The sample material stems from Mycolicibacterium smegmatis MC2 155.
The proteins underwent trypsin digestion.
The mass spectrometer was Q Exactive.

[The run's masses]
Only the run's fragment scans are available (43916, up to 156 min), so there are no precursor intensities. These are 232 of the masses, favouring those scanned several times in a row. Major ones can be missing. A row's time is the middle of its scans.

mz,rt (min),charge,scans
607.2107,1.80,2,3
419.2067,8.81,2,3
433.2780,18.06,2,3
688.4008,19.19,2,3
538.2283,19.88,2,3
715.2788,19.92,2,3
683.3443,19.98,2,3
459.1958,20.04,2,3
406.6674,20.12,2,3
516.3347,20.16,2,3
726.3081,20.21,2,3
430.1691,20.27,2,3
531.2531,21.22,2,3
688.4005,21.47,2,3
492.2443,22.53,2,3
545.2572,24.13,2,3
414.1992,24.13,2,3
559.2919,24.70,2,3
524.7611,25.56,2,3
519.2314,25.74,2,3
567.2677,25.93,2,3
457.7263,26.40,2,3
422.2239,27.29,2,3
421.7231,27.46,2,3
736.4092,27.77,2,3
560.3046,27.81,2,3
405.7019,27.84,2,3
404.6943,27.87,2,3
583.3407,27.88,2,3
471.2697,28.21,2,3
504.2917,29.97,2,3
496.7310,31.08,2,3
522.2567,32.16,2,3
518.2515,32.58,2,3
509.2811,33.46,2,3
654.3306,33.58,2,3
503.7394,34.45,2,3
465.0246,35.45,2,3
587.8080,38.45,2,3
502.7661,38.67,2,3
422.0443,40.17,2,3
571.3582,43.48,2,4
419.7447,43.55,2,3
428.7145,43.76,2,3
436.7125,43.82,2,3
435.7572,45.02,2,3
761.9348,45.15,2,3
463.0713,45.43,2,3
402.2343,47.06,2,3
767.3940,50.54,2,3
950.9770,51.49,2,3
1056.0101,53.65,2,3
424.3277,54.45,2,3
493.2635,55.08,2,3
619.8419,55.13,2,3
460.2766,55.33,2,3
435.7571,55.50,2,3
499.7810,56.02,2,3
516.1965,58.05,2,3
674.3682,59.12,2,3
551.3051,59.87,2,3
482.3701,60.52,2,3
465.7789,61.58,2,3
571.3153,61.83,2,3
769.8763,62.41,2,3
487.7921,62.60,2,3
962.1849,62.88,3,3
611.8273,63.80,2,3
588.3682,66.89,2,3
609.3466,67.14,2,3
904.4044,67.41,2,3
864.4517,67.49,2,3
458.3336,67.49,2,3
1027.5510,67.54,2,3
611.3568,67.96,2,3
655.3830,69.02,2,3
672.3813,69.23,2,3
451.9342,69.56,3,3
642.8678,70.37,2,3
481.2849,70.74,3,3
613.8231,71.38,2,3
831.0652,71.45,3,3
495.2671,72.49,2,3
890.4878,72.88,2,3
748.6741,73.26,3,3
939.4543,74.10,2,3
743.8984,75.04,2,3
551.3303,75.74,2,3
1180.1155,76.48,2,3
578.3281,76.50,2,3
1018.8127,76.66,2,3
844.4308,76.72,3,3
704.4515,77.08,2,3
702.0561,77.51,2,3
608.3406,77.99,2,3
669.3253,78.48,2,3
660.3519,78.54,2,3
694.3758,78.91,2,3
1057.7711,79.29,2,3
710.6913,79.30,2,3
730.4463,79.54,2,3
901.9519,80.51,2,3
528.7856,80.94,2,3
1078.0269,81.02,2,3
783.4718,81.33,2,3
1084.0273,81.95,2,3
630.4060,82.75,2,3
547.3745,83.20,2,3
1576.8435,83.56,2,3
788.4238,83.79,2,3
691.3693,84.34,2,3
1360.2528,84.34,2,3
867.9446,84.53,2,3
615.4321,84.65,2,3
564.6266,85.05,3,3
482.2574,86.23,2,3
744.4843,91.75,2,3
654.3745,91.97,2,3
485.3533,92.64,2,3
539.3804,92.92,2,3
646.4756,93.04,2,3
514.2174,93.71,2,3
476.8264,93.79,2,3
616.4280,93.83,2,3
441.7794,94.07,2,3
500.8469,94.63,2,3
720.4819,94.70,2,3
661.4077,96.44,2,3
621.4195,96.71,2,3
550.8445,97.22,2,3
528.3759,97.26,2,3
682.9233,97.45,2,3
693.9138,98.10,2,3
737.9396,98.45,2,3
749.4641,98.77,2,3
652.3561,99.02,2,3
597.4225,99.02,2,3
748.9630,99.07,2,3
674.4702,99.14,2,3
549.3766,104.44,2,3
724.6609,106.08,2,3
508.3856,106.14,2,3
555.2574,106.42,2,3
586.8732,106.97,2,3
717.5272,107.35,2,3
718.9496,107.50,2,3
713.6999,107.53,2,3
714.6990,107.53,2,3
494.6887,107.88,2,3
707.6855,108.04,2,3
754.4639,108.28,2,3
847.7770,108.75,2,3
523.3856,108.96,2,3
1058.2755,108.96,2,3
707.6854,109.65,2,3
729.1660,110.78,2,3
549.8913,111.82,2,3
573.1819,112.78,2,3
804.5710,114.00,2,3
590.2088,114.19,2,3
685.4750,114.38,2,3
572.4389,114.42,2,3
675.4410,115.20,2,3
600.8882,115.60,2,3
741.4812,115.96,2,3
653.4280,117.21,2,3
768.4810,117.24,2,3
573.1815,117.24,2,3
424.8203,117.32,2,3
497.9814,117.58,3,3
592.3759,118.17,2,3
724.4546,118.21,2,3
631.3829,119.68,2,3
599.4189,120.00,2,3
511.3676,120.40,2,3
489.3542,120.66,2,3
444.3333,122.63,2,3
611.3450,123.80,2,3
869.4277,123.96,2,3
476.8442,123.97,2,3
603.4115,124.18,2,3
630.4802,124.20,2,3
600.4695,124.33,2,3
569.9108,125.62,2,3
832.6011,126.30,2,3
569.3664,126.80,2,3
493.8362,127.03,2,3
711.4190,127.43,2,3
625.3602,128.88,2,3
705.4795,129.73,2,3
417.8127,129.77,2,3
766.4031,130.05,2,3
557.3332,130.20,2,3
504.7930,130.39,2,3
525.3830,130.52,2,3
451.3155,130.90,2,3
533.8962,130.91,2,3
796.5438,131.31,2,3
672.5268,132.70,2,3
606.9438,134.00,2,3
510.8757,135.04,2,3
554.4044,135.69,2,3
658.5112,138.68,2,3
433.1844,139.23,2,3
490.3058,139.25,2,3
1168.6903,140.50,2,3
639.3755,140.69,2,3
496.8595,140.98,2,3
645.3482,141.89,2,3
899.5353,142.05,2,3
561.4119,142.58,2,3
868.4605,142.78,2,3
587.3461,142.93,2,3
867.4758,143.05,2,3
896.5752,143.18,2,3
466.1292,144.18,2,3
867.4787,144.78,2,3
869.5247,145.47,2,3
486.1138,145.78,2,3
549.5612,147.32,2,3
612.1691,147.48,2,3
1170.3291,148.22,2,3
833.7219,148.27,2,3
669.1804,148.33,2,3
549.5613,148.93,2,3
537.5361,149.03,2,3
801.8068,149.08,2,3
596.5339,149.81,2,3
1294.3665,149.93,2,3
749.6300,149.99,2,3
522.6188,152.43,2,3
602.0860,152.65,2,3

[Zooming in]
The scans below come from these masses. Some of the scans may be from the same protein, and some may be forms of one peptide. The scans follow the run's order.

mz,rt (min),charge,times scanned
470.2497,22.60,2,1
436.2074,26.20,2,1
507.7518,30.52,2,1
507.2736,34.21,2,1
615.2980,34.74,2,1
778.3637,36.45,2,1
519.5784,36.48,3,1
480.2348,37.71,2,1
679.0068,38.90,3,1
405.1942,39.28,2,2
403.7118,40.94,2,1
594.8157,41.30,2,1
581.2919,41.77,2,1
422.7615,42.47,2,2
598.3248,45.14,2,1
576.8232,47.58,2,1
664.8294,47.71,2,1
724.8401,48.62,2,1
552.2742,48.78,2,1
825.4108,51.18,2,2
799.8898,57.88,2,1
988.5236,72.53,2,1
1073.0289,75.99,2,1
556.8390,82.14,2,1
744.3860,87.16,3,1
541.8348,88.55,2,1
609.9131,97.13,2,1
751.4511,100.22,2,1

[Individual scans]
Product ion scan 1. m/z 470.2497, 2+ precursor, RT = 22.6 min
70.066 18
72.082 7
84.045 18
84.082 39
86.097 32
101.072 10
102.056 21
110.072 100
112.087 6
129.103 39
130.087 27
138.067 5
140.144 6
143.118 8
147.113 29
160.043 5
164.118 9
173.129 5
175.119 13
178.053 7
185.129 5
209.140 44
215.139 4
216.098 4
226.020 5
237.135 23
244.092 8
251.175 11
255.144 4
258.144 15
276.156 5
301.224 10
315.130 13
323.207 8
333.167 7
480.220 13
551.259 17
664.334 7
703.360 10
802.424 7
Possible identities: {"HVNEALEK": "99%"}
Source protein: Aldehyde dehydrogenase (MSMEG_0889, A0QQV4)
Identified fragments:
imm(V)	72.082
imm(E-H2O)	84.045
imm(K-NH3)	84.082
imm(L/I)	86.097
imm(E)	102.056
imm(H)	110.072
y1-H2O	129.103
y1-NH3	130.087
y1	147.113
int AL	185.129
a2	209.140
int NE-CO	216.098
b2	237.135
int NE	244.092
y2-H2O	258.144
y2	276.156
int NEA	315.130
b3-H2O	333.167
b4	480.220
b5	551.259
b6	664.334
y6	703.360
y7	802.424

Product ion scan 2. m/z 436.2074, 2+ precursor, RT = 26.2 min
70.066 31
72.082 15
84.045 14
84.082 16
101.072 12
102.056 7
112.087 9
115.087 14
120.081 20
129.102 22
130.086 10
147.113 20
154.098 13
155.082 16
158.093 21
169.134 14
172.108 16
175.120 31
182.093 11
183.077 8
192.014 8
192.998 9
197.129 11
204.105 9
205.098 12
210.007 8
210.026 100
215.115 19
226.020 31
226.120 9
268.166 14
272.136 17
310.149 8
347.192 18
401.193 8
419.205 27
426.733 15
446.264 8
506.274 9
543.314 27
Possible identities: not identified

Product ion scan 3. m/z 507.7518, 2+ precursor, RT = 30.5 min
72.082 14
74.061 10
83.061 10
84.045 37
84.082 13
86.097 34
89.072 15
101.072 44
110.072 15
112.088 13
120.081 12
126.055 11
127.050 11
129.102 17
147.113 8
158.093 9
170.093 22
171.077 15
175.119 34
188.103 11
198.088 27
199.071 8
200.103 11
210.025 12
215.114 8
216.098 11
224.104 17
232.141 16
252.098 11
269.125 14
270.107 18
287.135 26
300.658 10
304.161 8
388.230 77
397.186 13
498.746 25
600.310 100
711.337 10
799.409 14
Possible identities: {"QSAQPDGVGR": "99%"}
Source protein: Short-chain dehydrogenase/reductase SDR (MSMEI_1041, I7G2Y6)
Identified fragments:
imm(V)	72.082
imm(Q-NH3)	84.045
a1	101.072
imm(R-NH3)	112.088
y1-NH3	158.093
y1	175.119
a2	188.103
b2-H2O	198.088
b2-NH3	199.071
int AQ	200.103
y2-NH3	215.114
b2	216.098
y2	232.141
b3-H2O	269.125
b3-NH3	270.107
b3	287.135
y6(2+)	300.658
y4	388.230
b4-H2O	397.186
parent-H2O(2+)	498.746
y6	600.310
y7-NH3	711.337
y8	799.409

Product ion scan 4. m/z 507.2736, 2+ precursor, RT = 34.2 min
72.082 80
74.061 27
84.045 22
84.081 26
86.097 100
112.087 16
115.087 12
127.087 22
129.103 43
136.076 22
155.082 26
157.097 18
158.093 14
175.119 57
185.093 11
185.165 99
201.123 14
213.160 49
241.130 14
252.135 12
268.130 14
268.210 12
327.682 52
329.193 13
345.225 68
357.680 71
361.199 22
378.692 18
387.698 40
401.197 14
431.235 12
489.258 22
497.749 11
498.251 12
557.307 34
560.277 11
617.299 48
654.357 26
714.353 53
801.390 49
Possible identities: {"VLSPGEQQR": "99%"}
Source protein: ABC transporter domain protein (MSMEI_3568, I7GA58)
Identified fragments:
imm(V)	72.082
imm(E-H2O)	84.045
imm(L/I)	86.097
imm(R-NH3)	112.087
int PG-CO	127.087
int PG	155.082
int SP-CO	157.097
y1-NH3	158.093
y1	175.119
int SP	185.093
a2	185.165
int LS	201.123
b2	213.160
y6(2+)	357.680
y7(2+)	401.197
y3	431.235
y4	560.277
y5	617.299
y6	714.353
y7	801.390

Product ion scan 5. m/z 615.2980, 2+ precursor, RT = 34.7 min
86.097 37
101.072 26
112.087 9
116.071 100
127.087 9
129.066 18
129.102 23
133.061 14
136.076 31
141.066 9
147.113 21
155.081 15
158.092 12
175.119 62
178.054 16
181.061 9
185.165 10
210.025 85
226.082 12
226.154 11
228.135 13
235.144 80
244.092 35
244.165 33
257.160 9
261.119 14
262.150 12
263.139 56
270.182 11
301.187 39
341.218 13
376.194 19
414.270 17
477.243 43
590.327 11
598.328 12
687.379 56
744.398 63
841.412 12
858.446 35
Possible identities: {"AGDQNGPLTNSR": "99%"}
Source protein: Malate synthase G (glcB, I7FMS9)
Identified fragments:
imm(L/I)	86.097
a2	101.072
imm(R-NH3)	112.087
int GP-CO	127.087
b2	129.066
int GP	155.081
y1-NH3	158.092
y1	175.119
b3-H2O	226.082
b3	244.092
y2	262.150
y3	376.194
y4	477.243
y5	590.327
y6	687.379
y7	744.398
y8-NH3	841.412
y8	858.446

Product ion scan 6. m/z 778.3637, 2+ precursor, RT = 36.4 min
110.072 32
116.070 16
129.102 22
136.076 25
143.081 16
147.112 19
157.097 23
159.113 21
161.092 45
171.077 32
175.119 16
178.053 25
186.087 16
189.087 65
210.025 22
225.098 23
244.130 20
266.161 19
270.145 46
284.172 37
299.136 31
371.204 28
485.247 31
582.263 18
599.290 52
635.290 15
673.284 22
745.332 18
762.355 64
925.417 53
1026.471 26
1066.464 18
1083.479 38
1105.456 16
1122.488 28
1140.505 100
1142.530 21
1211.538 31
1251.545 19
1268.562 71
Possible identities: {"TSVGAGGTYYNNSHK": "99%"}
Source protein: Aldehyde dehydrogenase (MSMEG_0889, A0QQV4)
Identified fragments:
imm(H)	110.072
y1-H2O	129.102
imm(Y)	136.076
y1	147.112
int VG	157.097
a2	161.092
b2-H2O	171.077
int GAG	186.087
b2	189.087
int SH	225.098
int SVG	244.130
y2-H2O	266.161
b3-H2O	270.145
y2	284.172
y3	371.204
y4	485.247
y5-NH3	582.263
y5	599.290
y6-NH3	745.332
y6	762.355
y7	925.417
y8	1026.471
y9-NH3	1066.464
y9	1083.479
y10-H2O	1122.488
y10	1140.505
y11	1211.538
y12-NH3	1251.545
y12	1268.562

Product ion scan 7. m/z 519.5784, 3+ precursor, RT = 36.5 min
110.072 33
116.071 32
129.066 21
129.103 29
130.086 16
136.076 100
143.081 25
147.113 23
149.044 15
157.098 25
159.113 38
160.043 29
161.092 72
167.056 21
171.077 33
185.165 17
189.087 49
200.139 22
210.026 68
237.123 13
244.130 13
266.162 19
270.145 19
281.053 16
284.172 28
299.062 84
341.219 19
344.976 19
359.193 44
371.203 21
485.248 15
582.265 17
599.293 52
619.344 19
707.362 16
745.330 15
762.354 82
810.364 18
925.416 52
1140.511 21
Possible identities: {"TSVGAGGTYYNNSHK as its M+1 isotope": "99%"}
Source protein: Aldehyde dehydrogenase (MSMEG_0889, A0QQV4)
Identified fragments:
imm(H)	110.072
int GA	129.066
y1-H2O	129.103
y1-NH3	130.086
imm(Y)	136.076
y1	147.113
int VG	157.098
a2	161.092
b2-H2O	171.077
b2	189.087
int SVG	244.130
y2-H2O	266.162
b3-H2O	270.145
y2	284.172
y3	371.203
y4	485.248
y5-NH3	582.265
y5	599.293
y6-NH3	745.330
y6	762.354
y7	925.416
y10	1140.511

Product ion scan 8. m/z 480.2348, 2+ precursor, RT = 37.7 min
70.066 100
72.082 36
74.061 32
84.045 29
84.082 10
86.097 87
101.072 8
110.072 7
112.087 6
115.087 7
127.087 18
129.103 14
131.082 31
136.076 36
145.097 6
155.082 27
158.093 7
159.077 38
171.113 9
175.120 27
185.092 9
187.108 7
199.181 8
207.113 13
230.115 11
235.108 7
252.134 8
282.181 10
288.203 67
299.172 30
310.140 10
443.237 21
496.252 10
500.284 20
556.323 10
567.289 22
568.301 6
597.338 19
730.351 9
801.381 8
Possible identities: {"SAAYAASYR": "99%"}
Source protein: Catalase-related peroxidase (MSMEI_3620, I7FMY4)
Identified fragments:
imm(R-NH3)	112.087
a2	131.082
imm(Y)	136.076
y1-NH3	158.093
b2	159.077
y1	175.120
b3	230.115
y4	496.252
y5	567.289
y6	730.351
y7	801.381

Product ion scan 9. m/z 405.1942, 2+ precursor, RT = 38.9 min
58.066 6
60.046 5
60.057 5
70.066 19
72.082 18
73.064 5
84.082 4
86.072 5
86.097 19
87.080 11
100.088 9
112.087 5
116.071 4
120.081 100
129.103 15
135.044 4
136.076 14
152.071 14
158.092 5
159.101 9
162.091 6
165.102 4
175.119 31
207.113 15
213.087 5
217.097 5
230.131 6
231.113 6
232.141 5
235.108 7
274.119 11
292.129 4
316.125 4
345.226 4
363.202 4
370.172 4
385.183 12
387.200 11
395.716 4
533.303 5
Possible identities: unidentified

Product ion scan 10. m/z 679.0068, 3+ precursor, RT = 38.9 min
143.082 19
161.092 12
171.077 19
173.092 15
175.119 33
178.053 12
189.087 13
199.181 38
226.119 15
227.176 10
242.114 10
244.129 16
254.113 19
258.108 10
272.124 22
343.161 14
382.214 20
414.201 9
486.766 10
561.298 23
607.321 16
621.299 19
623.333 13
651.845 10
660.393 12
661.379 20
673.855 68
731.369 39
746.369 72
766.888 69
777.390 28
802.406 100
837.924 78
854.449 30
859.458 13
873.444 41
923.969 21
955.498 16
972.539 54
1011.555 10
Possible identities: {"TSTAAAADTSSVTPGRPSTTR": "99%"}
Source protein: Probable conserved transmembrane protein (MSMEG_0068, A0QNJ8)
Identified fragments:
int AA	143.082
a2	161.092
b2-H2O	171.077
int TA	173.092
y1	175.119
b2	189.087
int TAA-H2O	226.119
int TAA	244.129
int AAD	258.108
b3-H2O	272.124
b4-H2O	343.161
b5-H2O	414.201
y9(2+)	486.766
y5	561.298
y12(2+)	623.333
y13(2+)	673.855
y14(2+)	731.369
y15(2+)	766.888
b17-H2O(2+)	777.390
y16(2+)	802.406
y17(2+)	837.924
y8-NH3	854.449
y18(2+)	873.444
y19(2+)	923.969
y9-NH3	955.498

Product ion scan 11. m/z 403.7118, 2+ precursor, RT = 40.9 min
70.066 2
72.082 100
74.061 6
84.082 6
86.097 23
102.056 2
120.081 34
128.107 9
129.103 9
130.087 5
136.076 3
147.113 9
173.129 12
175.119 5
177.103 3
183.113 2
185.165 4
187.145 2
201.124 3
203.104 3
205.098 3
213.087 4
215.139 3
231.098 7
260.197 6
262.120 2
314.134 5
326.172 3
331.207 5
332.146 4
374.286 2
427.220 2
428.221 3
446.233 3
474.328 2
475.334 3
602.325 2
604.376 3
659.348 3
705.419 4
Possible identities: {"FGGVDGVR": "99%"}
Source protein: Aldehyde dehydrogenase (MSMEG_0889, A0QQV4)
Identified fragments:
imm(V)	72.082
imm(F)	120.081
y1	175.119
a2	177.103
b2	205.098
b3	262.120
y3	331.207
y4-H2O	428.221
y4	446.233
y6	602.325
y7	659.348

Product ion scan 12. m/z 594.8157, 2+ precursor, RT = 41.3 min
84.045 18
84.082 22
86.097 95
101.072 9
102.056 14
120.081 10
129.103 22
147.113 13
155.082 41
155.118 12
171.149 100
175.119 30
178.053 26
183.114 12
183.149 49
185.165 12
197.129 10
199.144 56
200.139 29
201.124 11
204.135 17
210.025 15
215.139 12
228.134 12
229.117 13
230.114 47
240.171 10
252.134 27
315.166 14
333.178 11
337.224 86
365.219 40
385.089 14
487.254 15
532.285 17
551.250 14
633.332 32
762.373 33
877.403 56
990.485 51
Possible identities: {"VVIDETSGNVR": "99%"}
Source protein: Leucine--tRNA ligase (leuS, A0R7H5)
Identified fragments:
imm(E-H2O)	84.045
imm(L/I)	86.097
imm(E)	102.056
a2	171.149
y1	175.119
b2	199.144
int ID-CO	201.124
int ID	229.117
y5	532.285
y6	633.332
y7	762.373
y8	877.403
y9	990.485

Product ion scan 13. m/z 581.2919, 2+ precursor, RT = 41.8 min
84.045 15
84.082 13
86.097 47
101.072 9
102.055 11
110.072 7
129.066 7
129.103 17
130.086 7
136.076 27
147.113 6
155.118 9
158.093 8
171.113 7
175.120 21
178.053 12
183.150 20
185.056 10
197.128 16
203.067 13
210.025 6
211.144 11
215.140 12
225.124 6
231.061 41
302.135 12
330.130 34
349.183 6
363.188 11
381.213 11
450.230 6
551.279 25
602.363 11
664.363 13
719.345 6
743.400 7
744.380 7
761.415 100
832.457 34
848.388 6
Possible identities: {"DDVAPLTTSSR": "99%"}
Source protein: Pyrrolo-quinoline quinone (MSMEI_1023, I7G7X3)
Identified fragments:
imm(L/I)	86.097
y1-NH3	158.093
int VA	171.113
y1	175.120
int PL-CO	183.150
int LT-H2O	197.128
a2	203.067
int PL	211.144
int LT	215.140
b2	231.061
a3	302.135
b3	330.130
y3	349.183
y7(2+)	381.213
y4	450.230
y5	551.279
y6	664.363
y7-H2O	743.400
y7	761.415
y8	832.457

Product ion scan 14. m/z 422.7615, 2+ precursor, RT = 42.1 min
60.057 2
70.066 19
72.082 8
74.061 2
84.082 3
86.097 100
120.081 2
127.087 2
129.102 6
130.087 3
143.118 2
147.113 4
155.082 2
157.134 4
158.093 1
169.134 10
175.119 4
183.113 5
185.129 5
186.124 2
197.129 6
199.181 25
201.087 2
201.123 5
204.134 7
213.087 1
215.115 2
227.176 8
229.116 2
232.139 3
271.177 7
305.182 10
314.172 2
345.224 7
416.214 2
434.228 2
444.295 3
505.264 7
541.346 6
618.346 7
Possible identities: {"LLIAETGK": "99%"}
Source protein: Aldehyde dehydrogenase (MSMEG_0889, A0QQV4)
Identified fragments:
imm(T)	74.061
imm(K-NH3)	84.082
imm(L/I)	86.097
y1-H2O	129.102
y1-NH3	130.087
y1	147.113
int IA-CO	157.134
int IA	185.129
y2-H2O	186.124
a2	199.181
int AE	201.087
y2	204.134
b2	227.176
y3	305.182
int IAE	314.172
y4-H2O	416.214
y4	434.228
y5	505.264
y6	618.346

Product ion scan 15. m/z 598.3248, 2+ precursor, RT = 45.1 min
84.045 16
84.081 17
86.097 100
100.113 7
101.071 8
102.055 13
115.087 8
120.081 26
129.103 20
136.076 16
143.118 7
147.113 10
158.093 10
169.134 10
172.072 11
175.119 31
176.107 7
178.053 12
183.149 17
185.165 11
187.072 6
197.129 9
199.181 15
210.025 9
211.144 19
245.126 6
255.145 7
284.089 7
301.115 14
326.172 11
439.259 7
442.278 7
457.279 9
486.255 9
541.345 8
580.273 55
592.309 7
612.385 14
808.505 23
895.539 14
Possible identities: {"NGESPVAVVAPR": "99%"}
Source protein: Pyruvate synthase (MSMEG_4646, A0R171)
Identified fragments:
imm(E-H2O)	84.045
imm(E)	102.055
y1-NH3	158.093
b2	172.072
y1	175.119
y2-NH3	255.145
b3-NH3	284.089
b3	301.115
y4	442.278
y5	541.345
y6	612.385
y8	808.505
y9	895.539

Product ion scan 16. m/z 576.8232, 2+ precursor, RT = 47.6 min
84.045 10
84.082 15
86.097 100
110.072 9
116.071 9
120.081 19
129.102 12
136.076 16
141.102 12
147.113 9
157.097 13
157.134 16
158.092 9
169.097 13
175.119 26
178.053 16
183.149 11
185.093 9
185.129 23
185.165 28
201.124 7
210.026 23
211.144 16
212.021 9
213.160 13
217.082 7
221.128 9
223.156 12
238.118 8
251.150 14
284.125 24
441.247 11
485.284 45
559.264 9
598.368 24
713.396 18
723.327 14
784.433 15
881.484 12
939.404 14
Possible identities: {"LASPADLPAAAR": "99%"}
Source protein: 3-isopropylmalate dehydratase large subunit (leuC, A0QUY9)
Identified fragments:
imm(L/I)	86.097
int PA-CO	141.102
int SP-CO	157.097
a2	157.134
y1-NH3	158.092
int PA	169.097
y1	175.119
int LP-CO	183.149
int SP	185.093
b2	185.129
int LP	211.144
int PAD	284.125
y9(2+)	441.247
y5	485.284
y6	598.368
y7	713.396
y8	784.433
y9	881.484

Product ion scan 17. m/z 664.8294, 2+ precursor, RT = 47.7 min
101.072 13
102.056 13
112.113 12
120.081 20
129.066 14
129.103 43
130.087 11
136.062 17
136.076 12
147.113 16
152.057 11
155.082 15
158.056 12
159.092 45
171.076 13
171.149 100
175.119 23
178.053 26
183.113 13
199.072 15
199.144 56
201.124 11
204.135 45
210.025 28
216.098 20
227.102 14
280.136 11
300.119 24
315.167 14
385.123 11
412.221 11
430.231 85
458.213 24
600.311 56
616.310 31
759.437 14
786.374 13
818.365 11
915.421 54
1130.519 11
Possible identities: {"VVTNPSDWPEGK": "99%"}
Source protein: Elongation factor 4 (lepA, I7G5I5)
Identified fragments:
imm(E)	102.056
y1-H2O	129.103
y1-NH3	130.087
y1	147.113
imm(W)	159.092
a2	171.149
int VT-H2O	183.113
b2	199.144
int VT	201.124
y2	204.135
int TN	216.098
int PE	227.102
int PSD	300.119
y3-H2O	315.167
y4-H2O	412.221
y4	430.231
y8(2+)	458.213
y5	616.310
y7	818.365
y8	915.421
y10	1130.519

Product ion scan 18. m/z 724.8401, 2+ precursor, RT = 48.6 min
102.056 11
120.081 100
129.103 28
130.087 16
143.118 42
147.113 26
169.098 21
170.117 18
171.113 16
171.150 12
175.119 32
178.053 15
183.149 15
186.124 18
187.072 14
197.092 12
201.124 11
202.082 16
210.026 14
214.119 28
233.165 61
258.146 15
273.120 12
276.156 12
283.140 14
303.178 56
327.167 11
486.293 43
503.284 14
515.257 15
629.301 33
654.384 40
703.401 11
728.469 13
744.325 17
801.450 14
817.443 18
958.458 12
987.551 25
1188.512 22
Possible identities: {"FIDDTIDNPDQR": "99%"}
Source protein: ABC transporter domain protein (MSMEI_3568, I7GA58)
Identified fragments:
imm(F)	120.081
y1	175.119
a2	233.165
y2	303.178
y4	515.257
y5	629.301
y6	744.325
y8	958.458
y10	1188.512

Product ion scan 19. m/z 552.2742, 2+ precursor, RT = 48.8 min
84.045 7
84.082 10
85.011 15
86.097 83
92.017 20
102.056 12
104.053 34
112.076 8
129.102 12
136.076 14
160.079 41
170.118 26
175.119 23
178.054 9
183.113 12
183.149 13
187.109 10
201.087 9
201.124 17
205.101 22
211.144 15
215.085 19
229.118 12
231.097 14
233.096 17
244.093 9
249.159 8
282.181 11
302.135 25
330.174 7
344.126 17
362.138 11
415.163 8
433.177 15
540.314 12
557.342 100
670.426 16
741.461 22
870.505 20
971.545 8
Possible identities: {"LDEVQDWAK": "60%"}
Source protein: ABC transporter domain protein (MSMEI_3568, I7GA58), if the peptide is right
Identified fragments:
imm(E-H2O)	84.045
imm(K-NH3)	84.082
imm(L/I)	86.097
imm(E)	102.056
y1-H2O	129.102
a2	201.124
b2	229.118
Likely co-fragmented peptide: MTEAIPLATR/2 at m/z 551.80, with y1 175.119, b2 233.096, b3 362.138, b4 433.177, y5 557.342, y6 670.426, y7 741.461, y8 870.505, y9 971.545

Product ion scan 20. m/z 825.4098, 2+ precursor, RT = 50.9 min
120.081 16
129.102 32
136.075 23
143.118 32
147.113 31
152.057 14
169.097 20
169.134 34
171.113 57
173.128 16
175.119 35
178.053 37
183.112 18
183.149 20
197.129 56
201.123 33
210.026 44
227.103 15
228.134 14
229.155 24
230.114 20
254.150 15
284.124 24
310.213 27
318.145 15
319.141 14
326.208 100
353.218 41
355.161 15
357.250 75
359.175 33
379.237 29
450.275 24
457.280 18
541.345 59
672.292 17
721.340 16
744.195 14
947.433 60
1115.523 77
Possible identities: {"AVVTYPAPEGSVSDEK as its M+1 isotope": "90%"}
Source protein: ABC transporter domain protein (MSMEI_3568, I7GA58)
Identified fragments:
y1-H2O	129.102
imm(Y)	136.075
a2	143.118
y1	147.113
b2	171.113
int PEG	284.124
b4-H2O	353.218
int APEG	355.161
y7	721.340
y9	947.433
y11	1115.523

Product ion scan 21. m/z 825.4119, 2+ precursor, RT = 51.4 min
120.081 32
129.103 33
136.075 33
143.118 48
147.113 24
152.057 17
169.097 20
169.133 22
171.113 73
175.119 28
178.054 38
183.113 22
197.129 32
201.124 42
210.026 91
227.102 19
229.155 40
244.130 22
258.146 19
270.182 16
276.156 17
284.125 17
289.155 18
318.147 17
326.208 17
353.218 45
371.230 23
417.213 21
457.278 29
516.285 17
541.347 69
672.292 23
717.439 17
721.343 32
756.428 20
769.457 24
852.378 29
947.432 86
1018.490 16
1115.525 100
Possible identities: {"AVVTYPAPEGSVSDEK as its M+1 isotope": "99%"}
Source protein: ABC transporter domain protein (MSMEI_3568, I7GA58)
Identified fragments:
y1-H2O	129.103
imm(Y)	136.075
a2	143.118
y1	147.113
int PA	169.097
b2	171.113
int VT-H2O	183.113
int VT	201.124
int PE	227.102
int GSV	244.130
y2-H2O	258.146
b3	270.182
y2	276.156
int PEG	284.125
b4-H2O	353.218
b4	371.230
b5-H2O	516.285
y7	721.343
y9	947.432
y11	1115.525

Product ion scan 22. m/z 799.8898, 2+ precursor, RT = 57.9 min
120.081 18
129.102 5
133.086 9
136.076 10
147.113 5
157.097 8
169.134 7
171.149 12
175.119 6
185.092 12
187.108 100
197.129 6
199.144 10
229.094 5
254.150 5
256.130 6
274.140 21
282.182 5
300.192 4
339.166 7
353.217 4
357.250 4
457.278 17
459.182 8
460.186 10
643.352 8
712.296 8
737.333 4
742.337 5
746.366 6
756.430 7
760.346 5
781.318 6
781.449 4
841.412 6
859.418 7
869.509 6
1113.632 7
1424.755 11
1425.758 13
Possible identities: {"VVTATSDGQVYGFSPA": "90%"}
Source protein: Pyrrolo-quinoline quinone (MSMEI_1023, I7G7X3)
Identified fragments:
imm(F)	120.081
imm(Y)	136.076
int SP-CO	157.097
a2	171.149
int SP	185.092
y2	187.108
b2	199.144
y3-H2O	256.130
y3	274.140
b3-H2O	282.182
b3	300.192
b4-H2O	353.217
b9-H2O	841.412
b9	859.418

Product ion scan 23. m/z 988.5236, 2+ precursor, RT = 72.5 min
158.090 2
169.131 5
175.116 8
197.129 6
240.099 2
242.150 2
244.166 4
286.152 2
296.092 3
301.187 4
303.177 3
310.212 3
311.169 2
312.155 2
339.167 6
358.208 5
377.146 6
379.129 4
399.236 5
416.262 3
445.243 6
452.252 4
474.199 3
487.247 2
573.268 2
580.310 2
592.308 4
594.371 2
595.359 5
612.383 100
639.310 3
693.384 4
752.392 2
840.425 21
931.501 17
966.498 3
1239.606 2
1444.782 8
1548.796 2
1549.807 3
Possible identities: {"GPLASPVLSADGQTVYVSGR as its M+2 isotope": "45%"}
Source protein: Pyrrolo-quinoline quinone (MSMEI_1023, I7G7X3), if the peptide is right
Identified fragments:
y1-NH3	158.090
y1	175.116
y9	966.498
y12	1239.606
y15	1548.796
y15 M+1	1549.807

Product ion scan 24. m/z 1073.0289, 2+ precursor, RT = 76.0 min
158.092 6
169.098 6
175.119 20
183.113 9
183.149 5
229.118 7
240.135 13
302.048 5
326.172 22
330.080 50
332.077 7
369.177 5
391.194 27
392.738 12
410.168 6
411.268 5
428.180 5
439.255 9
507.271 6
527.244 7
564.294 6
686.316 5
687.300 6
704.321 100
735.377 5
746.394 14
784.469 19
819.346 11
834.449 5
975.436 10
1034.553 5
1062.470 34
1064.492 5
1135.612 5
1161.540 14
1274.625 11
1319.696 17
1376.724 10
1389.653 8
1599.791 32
Possible identities: {"GTVEGTPLDLVSGVDPTDSER as its M+1 isotope": "99%"}
Source protein: Pyrrolo-quinoline quinone (MSMEI_1023, I7G7X3)
Identified fragments:
y1-NH3	158.092
y1	175.119
int VE	229.118
b3-H2O	240.135
int PLD	326.172
b4-H2O	369.177
y3	391.194
int PLDL	439.255
b6-H2O	527.244
y6-H2O	686.316
y6-NH3	687.300
y6	704.321
y7	819.346
y9	975.436
y10	1062.470
y11	1161.540
y12	1274.625
y13	1389.653
y15	1599.791

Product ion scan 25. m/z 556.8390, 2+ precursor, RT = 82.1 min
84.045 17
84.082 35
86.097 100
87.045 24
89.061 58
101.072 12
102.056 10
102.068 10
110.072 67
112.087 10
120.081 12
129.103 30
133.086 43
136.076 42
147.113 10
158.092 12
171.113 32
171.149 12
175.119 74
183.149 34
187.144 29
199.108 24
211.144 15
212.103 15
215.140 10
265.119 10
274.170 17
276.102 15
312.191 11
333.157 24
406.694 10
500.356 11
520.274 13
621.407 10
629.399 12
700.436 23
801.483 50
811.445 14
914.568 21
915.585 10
Possible identities: {"TPLTAEVLLR": "99%"}
Source protein: Aldehyde dehydrogenase (MSMEG_0889, A0QQV4)
Identified fragments:
imm(E-H2O)	84.045
imm(L/I)	86.097
imm(E)	102.056
imm(R-NH3)	112.087
y1-NH3	158.092
a2	171.113
y1	175.119
b2	199.108
b3	312.191
y4	500.356
y5	629.399
y6	700.436
y7	801.483
y8	914.568

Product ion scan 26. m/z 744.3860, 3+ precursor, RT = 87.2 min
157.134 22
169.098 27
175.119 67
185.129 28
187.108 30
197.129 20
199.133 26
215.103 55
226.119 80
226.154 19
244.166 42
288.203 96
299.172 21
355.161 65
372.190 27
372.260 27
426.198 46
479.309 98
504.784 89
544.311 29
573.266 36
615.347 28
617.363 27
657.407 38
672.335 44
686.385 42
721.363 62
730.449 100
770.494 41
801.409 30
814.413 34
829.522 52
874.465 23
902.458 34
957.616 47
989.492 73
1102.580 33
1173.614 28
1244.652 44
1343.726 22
Possible identities: {"VDVPQEAFVAALSTDAAGDKPK as its M+2 isotope": "95%"}
Source protein: Elongation factor 4 (lepA, I7G5I5)
Identified fragments:
a2	187.108
b2	215.103
y2-H2O	226.154
y2	244.166
y6-H2O(2+)	299.172
int PQE	355.161
int AGDK	372.190
y3	372.260
int PQEA	426.198
y5	544.311
int PQEAF	573.266
y6	615.347
int PQEAFV	672.335
y7	686.385
y8	801.409
y9	902.458
y10	989.492
y11	1102.580
y12	1173.614
y13	1244.652
y14	1343.726

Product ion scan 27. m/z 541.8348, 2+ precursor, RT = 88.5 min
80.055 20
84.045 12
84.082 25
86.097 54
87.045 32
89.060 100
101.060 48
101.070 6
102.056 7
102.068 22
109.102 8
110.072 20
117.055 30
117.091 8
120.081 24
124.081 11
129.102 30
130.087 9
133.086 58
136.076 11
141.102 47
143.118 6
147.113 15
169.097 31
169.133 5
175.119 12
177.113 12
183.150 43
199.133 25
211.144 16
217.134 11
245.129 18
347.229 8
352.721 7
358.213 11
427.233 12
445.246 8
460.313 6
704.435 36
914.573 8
Possible identities: {"PAPLPFLSIK": "99%"}
Source protein: Aldehyde dehydrogenase (MSMEG_0889, A0QQV4)
Identified fragments:
imm(K-NH3)	84.082
imm(L/I)	86.097
imm(F)	120.081
y1-H2O	129.102
y1-NH3	130.087
a2	141.102
y1	147.113
b2	169.097
y3	347.229
y6(2+)	352.721
int LPF	358.213
int PFLS	445.246
y4	460.313
y6	704.435
y8	914.573

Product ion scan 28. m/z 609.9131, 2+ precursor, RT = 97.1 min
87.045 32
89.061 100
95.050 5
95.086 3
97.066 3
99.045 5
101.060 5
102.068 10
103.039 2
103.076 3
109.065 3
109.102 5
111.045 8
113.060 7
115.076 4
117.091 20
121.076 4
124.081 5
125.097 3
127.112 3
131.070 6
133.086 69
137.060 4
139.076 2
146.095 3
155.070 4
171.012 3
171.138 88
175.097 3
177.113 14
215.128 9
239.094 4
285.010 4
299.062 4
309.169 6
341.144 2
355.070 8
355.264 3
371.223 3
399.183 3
Possible identities: not identified

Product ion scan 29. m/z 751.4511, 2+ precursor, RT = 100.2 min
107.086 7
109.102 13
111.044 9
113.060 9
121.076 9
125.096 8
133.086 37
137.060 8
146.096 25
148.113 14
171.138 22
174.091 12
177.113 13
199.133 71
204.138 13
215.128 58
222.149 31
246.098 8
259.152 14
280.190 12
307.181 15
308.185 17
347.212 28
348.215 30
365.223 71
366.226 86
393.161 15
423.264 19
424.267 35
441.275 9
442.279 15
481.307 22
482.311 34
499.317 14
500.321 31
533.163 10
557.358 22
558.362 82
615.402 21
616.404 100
Possible identities: no confident match

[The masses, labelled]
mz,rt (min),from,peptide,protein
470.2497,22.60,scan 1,HVNEALEK,Aldehyde dehydrogenase (A0QQV4)
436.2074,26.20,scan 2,no label,-
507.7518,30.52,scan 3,QSAQPDGVGR,Short-chain dehydrogenase/reductase SDR (I7G2Y6)
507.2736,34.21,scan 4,VLSPGEQQR,ABC transporter domain protein (I7GA58)
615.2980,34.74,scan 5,AGDQNGPLTNSR,glcB
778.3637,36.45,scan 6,TSVGAGGTYYNNSHK,Aldehyde dehydrogenase (A0QQV4)
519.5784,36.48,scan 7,TSVGAGGTYYNNSHK as its M+1 isotope,Aldehyde dehydrogenase (A0QQV4)
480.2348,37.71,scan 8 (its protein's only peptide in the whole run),SAAYAASYR,Catalase-related peroxidase (I7FMY4) (rests on one peptide)
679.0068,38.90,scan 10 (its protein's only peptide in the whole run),TSTAAAADTSSVTPGRPSTTR,Probable conserved transmembrane protein (A0QNJ8) (rests on one peptide)
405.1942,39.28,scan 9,no label,-
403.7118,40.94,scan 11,FGGVDGVR,Aldehyde dehydrogenase (A0QQV4)
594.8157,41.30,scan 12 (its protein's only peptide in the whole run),VVIDETSGNVR,leuS (rests on one peptide)
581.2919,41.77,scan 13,DDVAPLTTSSR,Pyrrolo-quinoline quinone (I7G7X3)
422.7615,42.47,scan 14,LLIAETGK,Aldehyde dehydrogenase (A0QQV4)
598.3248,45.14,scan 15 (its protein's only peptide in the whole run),NGESPVAVVAPR,Pyruvate synthase (A0R171) (rests on one peptide)
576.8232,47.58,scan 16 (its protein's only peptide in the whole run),LASPADLPAAAR,leuC (rests on one peptide)
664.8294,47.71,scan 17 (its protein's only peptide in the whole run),VVTNPSDWPEGK,lepA (rests on one peptide)
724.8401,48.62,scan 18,FIDDTIDNPDQR,ABC transporter domain protein (I7GA58)
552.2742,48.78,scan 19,LDEVQDWAK (uncertain),"ABC transporter domain protein (I7GA58), if the peptide is right"
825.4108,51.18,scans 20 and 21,AVVTYPAPEGSVSDEK as its M+1 isotope,ABC transporter domain protein (I7GA58)
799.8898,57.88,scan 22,VVTATSDGQVYGFSPA,Pyrrolo-quinoline quinone (I7G7X3)
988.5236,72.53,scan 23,GPLASPVLSADGQTVYVSGR as its M+2 isotope (only a guess),"Pyrrolo-quinoline quinone (I7G7X3), if the peptide is right"
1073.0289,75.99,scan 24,GTVEGTPLDLVSGVDPTDSER as its M+1 isotope,Pyrrolo-quinoline quinone (I7G7X3)
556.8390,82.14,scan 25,TPLTAEVLLR,Aldehyde dehydrogenase (A0QQV4)
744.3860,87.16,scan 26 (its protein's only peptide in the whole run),VDVPQEAFVAALSTDAAGDKPK as its M+2 isotope,lepA (rests on one peptide)
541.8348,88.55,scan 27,PAPLPFLSIK,Aldehyde dehydrogenase (A0QQV4)
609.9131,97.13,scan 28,no label,-
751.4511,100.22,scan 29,no label,-

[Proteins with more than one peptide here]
- Scans 1, 6, 7, 11, 14, 25 and 27: 6 peptides of Aldehyde dehydrogenase (MSMEG_0889, A0QQV4). These scans cover residues 82-89, 122-131, 178-187, 330-337, 453-460 and 473-487 of its 509 residues.
- Scans 4, 18, 20 and 21: 3 peptides of ABC transporter domain protein (MSMEI_3568, I7GA58). These scans cover residues 174-185, 509-524 and 550-558 of its 641 residues. Scan 19 may belong here too.
- Scans 13, 22 and 24: 3 peptides of Pyrrolo-quinoline quinone (MSMEI_1023, I7G7X3). These scans cover residues 471-491, 639-649 and 701-716 of its 716 residues. Scan 23 may belong here too.
- Scans 17 and 26: 2 peptides of Elongation factor 4 (lepA, I7G5I5). These scans cover residues 438-449 and 636-657 of its 658 residues.